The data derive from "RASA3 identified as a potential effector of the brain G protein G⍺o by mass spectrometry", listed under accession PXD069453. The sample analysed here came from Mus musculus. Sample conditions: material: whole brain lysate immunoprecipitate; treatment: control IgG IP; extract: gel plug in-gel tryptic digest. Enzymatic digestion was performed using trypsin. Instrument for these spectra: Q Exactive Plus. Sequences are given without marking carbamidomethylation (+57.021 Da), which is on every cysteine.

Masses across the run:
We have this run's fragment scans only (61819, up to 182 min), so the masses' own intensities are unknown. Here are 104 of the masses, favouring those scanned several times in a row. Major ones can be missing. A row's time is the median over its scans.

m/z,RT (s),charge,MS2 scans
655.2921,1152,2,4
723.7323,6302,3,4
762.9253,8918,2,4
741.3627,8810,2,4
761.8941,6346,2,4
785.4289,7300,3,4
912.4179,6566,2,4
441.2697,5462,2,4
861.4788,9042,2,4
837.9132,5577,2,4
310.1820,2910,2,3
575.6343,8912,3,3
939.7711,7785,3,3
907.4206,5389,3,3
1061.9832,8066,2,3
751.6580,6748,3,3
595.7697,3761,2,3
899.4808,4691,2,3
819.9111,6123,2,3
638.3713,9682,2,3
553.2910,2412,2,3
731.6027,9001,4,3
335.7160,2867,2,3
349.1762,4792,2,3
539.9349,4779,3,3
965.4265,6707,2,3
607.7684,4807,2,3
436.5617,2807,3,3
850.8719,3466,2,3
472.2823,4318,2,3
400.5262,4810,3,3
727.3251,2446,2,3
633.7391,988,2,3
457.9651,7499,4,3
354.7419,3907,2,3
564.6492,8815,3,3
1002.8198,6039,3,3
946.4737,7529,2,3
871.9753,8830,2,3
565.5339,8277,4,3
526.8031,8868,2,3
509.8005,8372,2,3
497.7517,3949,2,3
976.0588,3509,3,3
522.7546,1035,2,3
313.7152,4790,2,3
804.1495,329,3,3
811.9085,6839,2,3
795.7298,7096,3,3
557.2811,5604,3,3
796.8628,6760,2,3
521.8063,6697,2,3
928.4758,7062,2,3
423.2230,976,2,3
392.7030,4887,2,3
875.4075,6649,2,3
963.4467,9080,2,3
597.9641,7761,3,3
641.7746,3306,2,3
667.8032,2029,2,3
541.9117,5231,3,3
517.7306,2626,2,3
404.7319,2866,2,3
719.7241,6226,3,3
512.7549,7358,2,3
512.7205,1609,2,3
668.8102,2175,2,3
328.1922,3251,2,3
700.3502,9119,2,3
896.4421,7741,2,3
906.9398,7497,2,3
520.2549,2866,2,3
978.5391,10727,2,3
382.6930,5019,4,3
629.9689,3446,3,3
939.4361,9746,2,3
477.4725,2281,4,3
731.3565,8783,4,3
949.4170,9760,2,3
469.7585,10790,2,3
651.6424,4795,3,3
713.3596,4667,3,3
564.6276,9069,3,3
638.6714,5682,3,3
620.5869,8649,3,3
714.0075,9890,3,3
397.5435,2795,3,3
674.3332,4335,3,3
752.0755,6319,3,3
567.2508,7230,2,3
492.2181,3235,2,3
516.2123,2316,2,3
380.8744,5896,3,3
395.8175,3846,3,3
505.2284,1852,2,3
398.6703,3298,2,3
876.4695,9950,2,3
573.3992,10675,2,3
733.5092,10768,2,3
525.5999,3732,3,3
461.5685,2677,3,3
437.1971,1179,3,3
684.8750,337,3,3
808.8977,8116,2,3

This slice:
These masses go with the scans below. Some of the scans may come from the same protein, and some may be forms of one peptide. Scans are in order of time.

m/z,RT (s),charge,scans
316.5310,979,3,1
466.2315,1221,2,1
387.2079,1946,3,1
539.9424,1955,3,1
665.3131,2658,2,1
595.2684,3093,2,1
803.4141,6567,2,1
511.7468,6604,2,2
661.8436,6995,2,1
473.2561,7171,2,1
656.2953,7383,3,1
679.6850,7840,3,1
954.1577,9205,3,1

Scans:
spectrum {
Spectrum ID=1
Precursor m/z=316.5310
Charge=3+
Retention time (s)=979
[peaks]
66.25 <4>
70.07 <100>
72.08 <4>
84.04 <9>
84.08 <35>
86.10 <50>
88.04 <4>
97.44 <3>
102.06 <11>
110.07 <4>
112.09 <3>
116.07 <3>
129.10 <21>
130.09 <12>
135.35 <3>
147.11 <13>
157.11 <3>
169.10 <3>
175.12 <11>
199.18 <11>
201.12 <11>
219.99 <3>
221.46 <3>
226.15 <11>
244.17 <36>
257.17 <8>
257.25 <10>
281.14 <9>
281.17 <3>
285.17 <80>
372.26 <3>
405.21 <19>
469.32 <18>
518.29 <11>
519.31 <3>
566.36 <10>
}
Fragment annotation:
147.11,y1
244.17,y2
372.26,y3
469.32,y4
566.36,y5
285.17,b2
129.10,y1-H2O
130.09,y1-NH3
226.15,y2-H2O
257.17,a2
70.07,immonium P
84.04,immonium Q-NH3
84.08,immonium K-NH3
112.09,immonium R-NH3
Sequence: RQPPPKPK, 0.99
From: Neuronal tyrosine-phosphorylated phosphoinositide-3-kinase adapter 2 (Nyap2, Q8BM65)

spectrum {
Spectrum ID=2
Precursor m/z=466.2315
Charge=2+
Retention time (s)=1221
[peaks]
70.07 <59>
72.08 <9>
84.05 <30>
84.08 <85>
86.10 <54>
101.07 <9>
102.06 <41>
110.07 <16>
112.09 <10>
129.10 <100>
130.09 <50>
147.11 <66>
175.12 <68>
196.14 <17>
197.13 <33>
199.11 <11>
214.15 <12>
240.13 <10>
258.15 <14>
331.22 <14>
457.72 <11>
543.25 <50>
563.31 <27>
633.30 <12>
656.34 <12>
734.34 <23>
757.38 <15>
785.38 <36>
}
Fragment annotation: no assignments
Sequence: unassigned

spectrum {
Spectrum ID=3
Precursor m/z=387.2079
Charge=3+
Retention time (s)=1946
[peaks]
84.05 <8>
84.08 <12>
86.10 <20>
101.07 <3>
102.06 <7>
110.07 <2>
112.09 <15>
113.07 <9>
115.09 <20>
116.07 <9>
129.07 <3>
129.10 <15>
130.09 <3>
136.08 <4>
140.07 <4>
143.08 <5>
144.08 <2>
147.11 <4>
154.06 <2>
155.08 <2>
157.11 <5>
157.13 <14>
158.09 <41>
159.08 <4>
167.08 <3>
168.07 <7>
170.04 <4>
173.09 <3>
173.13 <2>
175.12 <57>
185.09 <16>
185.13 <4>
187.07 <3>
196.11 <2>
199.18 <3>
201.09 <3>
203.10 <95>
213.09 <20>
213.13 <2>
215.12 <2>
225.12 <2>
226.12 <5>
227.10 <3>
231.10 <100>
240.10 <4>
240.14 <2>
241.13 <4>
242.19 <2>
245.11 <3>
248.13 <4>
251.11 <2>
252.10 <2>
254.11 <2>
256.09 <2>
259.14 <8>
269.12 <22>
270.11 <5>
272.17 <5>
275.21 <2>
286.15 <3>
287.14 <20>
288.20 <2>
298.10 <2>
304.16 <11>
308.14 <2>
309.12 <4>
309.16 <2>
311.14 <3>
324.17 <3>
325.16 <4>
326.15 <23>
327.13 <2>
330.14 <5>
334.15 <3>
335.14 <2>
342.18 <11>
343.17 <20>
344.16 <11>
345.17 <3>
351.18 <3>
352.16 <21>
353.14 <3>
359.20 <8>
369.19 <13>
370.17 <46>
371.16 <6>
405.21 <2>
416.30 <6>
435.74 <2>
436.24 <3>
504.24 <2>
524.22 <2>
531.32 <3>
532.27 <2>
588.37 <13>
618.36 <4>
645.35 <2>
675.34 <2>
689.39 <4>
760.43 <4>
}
Fragment annotation: no assignments
Sequence: none found

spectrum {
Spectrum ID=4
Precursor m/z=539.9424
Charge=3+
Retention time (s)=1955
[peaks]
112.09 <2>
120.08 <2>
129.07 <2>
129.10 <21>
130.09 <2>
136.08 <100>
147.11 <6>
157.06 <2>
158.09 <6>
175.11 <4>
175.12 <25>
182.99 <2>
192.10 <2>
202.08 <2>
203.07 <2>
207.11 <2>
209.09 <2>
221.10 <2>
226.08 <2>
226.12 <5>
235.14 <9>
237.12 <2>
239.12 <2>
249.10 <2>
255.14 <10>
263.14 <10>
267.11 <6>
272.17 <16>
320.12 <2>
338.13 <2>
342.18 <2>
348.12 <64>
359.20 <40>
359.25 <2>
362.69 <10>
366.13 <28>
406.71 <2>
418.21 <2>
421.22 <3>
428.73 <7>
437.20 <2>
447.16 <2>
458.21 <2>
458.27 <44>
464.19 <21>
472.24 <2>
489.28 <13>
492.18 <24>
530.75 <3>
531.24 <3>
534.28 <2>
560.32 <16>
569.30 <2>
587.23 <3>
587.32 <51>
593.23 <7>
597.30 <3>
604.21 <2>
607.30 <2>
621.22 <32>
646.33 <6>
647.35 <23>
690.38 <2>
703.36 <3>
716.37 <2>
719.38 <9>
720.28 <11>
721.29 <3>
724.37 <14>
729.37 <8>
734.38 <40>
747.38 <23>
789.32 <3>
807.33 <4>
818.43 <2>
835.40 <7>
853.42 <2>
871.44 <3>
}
Fragment annotation:
175.12,y1
489.28,y5
560.32,y6
647.35,y7
734.38,y8
871.44,y9
421.22,b3
646.33,b5
747.38,b6
158.09,y1-NH3
472.24,y5-NH3
716.37,y8-H2O
853.42,y9-H2O
729.37,b6-H2O
237.12,a2
719.38,a6
202.08,internal-SGG
112.09,immonium R-NH3
136.08,immonium Y
Sequence: YTRPQTHSSASGGIR, 0.99
From: Calmodulin-regulated spectrin-associated protein 2 (Camsap2, Q8C1B1)

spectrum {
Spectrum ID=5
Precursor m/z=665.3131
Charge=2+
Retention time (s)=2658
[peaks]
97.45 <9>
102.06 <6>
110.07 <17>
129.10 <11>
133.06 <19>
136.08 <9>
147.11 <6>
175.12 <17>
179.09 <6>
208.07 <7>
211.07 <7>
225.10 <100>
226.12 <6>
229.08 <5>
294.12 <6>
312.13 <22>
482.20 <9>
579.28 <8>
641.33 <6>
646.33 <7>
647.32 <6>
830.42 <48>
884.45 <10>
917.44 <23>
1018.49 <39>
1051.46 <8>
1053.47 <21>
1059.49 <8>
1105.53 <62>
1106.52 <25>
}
Fragment annotation:
175.12,y1
646.33,y6
830.42,y8
917.44,y9
1018.49,y10
1105.53,y11
225.10,b2
312.13,b3
294.12,b3-H2O
482.20,b5-H2O
110.07,immonium H
Sequence: SHSTSPSPVSMGR, 0.99
From: Neuronal tyrosine-phosphorylated phosphoinositide-3-kinase adapter 2 (Nyap2, Q8BM65)

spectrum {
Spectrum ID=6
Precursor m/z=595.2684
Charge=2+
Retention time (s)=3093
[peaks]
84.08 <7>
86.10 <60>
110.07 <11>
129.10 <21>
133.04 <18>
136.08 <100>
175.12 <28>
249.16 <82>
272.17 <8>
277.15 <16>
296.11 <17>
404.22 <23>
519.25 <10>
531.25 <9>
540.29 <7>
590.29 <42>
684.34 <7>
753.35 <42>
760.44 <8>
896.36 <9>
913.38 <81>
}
Fragment annotation:
175.12,y1
404.22,y3
519.25,y4
590.29,y5
753.35,y6
913.38,y7
277.15,b2
896.36,b7-H2O
249.16,a2
86.10,immonium L/I
133.04,immonium C(cam)
136.08,immonium Y
Sequence: YICYADQTR, 0.99
From: 5'-nucleotidase domain-containing protein 3 (Nt5dc3, Q3UHB1)

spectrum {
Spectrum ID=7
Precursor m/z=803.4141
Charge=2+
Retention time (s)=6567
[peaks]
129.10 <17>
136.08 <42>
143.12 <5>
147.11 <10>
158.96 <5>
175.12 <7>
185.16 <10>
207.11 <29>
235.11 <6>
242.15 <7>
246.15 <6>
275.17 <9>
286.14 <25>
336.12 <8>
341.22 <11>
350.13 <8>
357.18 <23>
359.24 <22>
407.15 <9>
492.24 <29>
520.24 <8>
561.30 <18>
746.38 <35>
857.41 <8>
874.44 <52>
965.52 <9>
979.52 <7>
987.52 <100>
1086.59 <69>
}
Fragment annotation:
175.12,y1
246.15,y2
359.24,y3
561.30,y5
746.38,y7
874.44,y8
987.52,y9
1086.59,y10
235.11,b2
350.13,b3
407.15,b4
520.24,b5
857.41,y8-NH3
207.11,a2
492.24,a5
242.15,internal-IQ
286.14,internal-DGL
336.12,internal-YDG
341.22,internal-VIQ
136.08,immonium Y
Sequence: AYDGLVIQNASDIAR, 0.99
From: Neuronal tyrosine-phosphorylated phosphoinositide-3-kinase adapter 2 (Nyap2, Q8BM65)

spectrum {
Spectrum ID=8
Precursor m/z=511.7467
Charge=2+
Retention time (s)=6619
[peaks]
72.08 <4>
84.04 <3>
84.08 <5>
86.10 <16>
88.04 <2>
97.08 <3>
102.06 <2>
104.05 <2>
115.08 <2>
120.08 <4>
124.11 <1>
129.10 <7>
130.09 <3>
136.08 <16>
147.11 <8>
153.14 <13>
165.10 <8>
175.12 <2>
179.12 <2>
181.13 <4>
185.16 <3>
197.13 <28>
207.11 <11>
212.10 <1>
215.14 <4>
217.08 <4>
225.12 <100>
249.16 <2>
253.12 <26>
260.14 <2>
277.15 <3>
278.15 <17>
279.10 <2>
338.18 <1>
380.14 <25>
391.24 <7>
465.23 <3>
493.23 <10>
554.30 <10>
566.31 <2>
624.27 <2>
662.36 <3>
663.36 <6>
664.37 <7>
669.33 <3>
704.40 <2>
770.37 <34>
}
Fragment annotation: no assignments
Sequence: unidentified

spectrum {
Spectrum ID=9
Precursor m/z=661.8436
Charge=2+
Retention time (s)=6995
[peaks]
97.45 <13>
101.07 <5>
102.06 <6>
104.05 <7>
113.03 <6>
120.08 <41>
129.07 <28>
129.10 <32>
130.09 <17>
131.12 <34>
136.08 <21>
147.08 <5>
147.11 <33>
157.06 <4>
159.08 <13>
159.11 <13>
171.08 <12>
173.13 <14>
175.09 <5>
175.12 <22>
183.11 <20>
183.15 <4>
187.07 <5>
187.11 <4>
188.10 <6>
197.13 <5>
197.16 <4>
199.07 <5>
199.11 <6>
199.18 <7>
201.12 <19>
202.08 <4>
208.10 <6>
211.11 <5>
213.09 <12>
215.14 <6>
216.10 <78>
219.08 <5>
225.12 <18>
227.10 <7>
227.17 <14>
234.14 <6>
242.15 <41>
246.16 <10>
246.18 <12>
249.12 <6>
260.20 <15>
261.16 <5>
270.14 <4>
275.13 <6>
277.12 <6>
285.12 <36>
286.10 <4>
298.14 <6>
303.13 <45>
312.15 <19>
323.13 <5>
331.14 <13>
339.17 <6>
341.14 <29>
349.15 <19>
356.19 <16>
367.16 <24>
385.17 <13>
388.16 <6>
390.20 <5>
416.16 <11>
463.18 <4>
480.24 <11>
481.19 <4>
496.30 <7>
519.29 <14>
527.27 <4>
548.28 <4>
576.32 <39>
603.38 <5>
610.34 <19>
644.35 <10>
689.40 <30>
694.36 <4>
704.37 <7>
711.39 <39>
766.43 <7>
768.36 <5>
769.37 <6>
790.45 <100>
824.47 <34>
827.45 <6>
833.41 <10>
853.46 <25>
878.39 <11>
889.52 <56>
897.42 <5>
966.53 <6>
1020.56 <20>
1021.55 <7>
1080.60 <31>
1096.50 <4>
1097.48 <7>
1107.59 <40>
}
Fragment annotation:
147.11,y1
246.18,y2
519.29,y4
576.32,y5
689.40,y6
790.45,y7
889.52,y8
1020.56,y9
1107.59,y10
216.10,b2
303.13,b3
129.10,y1-H2O
130.09,y1-NH3
199.07,b2-NH3
285.12,b3-H2O
286.10,b3-NH3
416.16,b4-H2O
188.10,a2
275.13,a3
331.14,internal-LGC
104.05,immonium M
Sequence: TNSMVTLGCLVK, 0.99
From: Ig gamma-1 chain C region, membrane-bound form (Ighg1, P01869)

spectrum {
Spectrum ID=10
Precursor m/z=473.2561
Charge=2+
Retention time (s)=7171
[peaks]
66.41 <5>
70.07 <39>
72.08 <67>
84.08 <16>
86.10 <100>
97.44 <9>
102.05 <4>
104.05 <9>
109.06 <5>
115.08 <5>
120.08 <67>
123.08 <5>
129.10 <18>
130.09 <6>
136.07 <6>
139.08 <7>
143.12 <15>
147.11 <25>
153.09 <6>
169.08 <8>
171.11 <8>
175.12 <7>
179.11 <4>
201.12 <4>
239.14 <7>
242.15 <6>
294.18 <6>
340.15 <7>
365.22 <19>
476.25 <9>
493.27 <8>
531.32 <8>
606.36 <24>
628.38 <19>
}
Fragment annotation:
147.11,y1
294.18,y2
365.22,y3
493.27,y4
606.36,y5
340.15,b3
129.10,y1-H2O
130.09,y1-NH3
476.25,y4-NH3
242.15,internal-LQ
72.08,immonium V
84.08,immonium K-NH3
86.10,immonium L/I
102.05,immonium E
120.08,immonium F
Sequence: [Gln->pyro-Glu]-QEVLQAFK, 0.99
From: Inositol 1,4,5-trisphosphate-gated calcium channel ITPR1 (Itpr1, P11881)

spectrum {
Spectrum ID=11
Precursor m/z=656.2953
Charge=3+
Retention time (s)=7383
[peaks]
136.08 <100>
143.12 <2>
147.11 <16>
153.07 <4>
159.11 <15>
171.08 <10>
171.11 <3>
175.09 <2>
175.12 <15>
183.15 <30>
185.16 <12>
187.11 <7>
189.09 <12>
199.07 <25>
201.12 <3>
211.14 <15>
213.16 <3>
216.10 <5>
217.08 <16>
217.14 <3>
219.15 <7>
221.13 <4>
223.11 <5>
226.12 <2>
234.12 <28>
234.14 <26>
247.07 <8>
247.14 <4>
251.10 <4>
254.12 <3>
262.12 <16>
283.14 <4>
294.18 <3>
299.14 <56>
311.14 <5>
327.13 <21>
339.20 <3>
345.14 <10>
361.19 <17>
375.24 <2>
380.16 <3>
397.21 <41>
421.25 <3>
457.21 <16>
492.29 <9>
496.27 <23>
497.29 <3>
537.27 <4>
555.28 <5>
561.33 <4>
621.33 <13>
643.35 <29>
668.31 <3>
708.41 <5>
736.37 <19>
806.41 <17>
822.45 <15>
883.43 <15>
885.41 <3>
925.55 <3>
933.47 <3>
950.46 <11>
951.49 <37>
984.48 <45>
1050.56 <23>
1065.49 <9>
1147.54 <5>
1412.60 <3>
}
Fragment annotation:
147.11,y1
234.14,y2
397.21,y3
496.27,y4
643.35,y5
806.41,y6
950.46,y8
1065.49,y9
1412.60,y12
217.08,b2
345.14,b3
555.28,b5
199.07,b2-H2O
327.13,b3-H2O
537.27,b5-H2O
668.31,b6-H2O
189.09,a2
183.15,internal-PI-CO
211.14,internal-PI
219.15,internal-FV-CO
223.11,internal-SY-CO
226.12,internal-QP
247.07,internal-MD
247.14,internal-FV
251.10,internal-SY
283.14,internal-YF-CO
311.14,internal-YF
339.20,internal-QPI
457.21,internal-PIMD
136.08,immonium Y
Sequence: N[Deamidated]TQPIMDTDGSYFVYSK, 0.90 or NTQ[Deamidated]PIMDTDGSYFVYSK, 0.10
From: Ig gamma-1 chain C region, membrane-bound form (Ighg1, P01869) (or a close relative)

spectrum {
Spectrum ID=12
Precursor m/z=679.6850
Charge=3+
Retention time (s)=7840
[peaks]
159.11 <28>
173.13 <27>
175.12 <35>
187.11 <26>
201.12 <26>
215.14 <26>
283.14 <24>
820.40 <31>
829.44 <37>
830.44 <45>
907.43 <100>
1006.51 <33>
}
Fragment annotation:
820.40,y8
907.43,y9
1006.51,y10
201.12,b2
173.13,a2
159.11,internal-VS-CO
187.11,internal-VS
Sequence: ISTATNAVSSVVSAASDTVEK, 0.60
From: 480-kDa ankyrinG (Ank3, W6PPR4), if the peptide is right

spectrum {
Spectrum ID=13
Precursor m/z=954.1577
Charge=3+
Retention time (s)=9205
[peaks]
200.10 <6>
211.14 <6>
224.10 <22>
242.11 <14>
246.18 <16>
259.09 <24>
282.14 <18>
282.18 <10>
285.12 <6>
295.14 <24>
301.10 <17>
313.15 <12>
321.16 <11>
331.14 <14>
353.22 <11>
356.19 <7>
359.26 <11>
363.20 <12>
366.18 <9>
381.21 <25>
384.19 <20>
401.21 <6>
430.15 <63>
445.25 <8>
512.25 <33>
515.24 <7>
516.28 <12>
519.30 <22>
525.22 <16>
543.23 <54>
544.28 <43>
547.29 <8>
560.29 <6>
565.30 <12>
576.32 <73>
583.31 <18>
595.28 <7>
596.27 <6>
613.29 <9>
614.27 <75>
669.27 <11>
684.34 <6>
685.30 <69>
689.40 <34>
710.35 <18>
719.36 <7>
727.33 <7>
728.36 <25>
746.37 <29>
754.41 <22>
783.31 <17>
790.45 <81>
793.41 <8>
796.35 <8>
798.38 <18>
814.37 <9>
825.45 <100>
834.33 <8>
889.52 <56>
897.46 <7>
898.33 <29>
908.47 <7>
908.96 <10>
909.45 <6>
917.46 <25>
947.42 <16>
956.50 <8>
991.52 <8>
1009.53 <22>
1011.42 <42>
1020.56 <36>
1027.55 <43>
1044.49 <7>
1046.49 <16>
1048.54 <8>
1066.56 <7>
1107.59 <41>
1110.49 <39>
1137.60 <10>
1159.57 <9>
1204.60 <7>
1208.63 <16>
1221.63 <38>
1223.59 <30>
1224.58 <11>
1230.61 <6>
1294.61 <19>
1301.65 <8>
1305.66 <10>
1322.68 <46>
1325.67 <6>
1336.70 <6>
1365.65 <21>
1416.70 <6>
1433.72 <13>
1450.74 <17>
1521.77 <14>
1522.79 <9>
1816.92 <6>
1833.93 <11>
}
Against scan 9, this peptide measures about 1537.78 Da heavier. Shared peaks include that scan's y2, y4, y5, y6, y7, y8, y9 and y10.
Fragment annotation:
246.18,y2
359.26,y3
519.30,y4
576.32,y5
689.40,y6
790.45,y7
889.52,y8
1020.56,y9
1107.59,y10
1221.63,y11
1322.68,y12
1450.74,y13
1521.77,y14
1833.93,y18
917.46,y18++
1009.53,y20++
583.31,b6
746.37,b7
956.50,b9
1027.55,b10
1204.60,y11-NH3
1305.66,y12-NH3
1433.72,y13-NH3
908.47,y18-H2O++
908.96,y18-NH3++
282.14,b3-H2O
565.30,b6-H2O
728.36,b7-H2O
224.10,internal-PGS-H2O
242.11,internal-PGS
282.18,internal-PLA
313.15,internal-APGS
331.14,internal-LGC
381.21,internal-PPSV
384.19,internal-PGSAA
445.25,internal-YPLA
512.25,internal-PGSAAQ
Sequence: TTPPSVYPLAPGSAAQTNSMVTLGCLVK, 0.99
From: Ig gamma-1 chain C region, membrane-bound form (Ighg1, P01869)

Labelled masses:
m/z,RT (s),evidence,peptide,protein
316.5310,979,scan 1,RQPPPKPK,Nyap2
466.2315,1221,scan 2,unlabelled,-
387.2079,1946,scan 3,unlabelled,-
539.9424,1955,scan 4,YTRPQTHSSASGGIR,Camsap2
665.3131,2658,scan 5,SHSTSPSPVSMGR,Nyap2
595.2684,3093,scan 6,YICYADQTR,Nt5dc3
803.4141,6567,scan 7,AYDGLVIQNASDIAR,Nyap2
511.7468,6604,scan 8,unlabelled,-
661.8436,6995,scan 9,TNSMVTLGCLVK,Ighg1
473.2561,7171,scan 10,[Gln->pyro-Glu]-QEVLQAFK,Itpr1
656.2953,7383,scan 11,N[Deamidated]TQPIMDTDGSYFVYSK (site uncertain),Ighg1 (or a close relative)
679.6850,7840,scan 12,ISTATNAVSSVVSAASDTVEK (uncertain),"Ank3, if the peptide is right"
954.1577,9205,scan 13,TTPPSVYPLAPGSAAQTNSMVTLGCLVK,Ighg1

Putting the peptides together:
- Scans 1, 5 and 7: 3 peptides of Neuronal tyrosine-phosphorylated phosphoinositide-3-kinase adapter 2 (Nyap2, Q8BM65). These scans cover residues 30-44, 137-144 and 461-473 of its 682 residues.
- Scans 9, 11 and 13: 3 peptides of Ig gamma-1 chain C region, membrane-bound form (Ighg1, P01869). These scans cover residues 3-30 and 270-286 of its 393 residues. 1 of the peptides could also come from a close relative.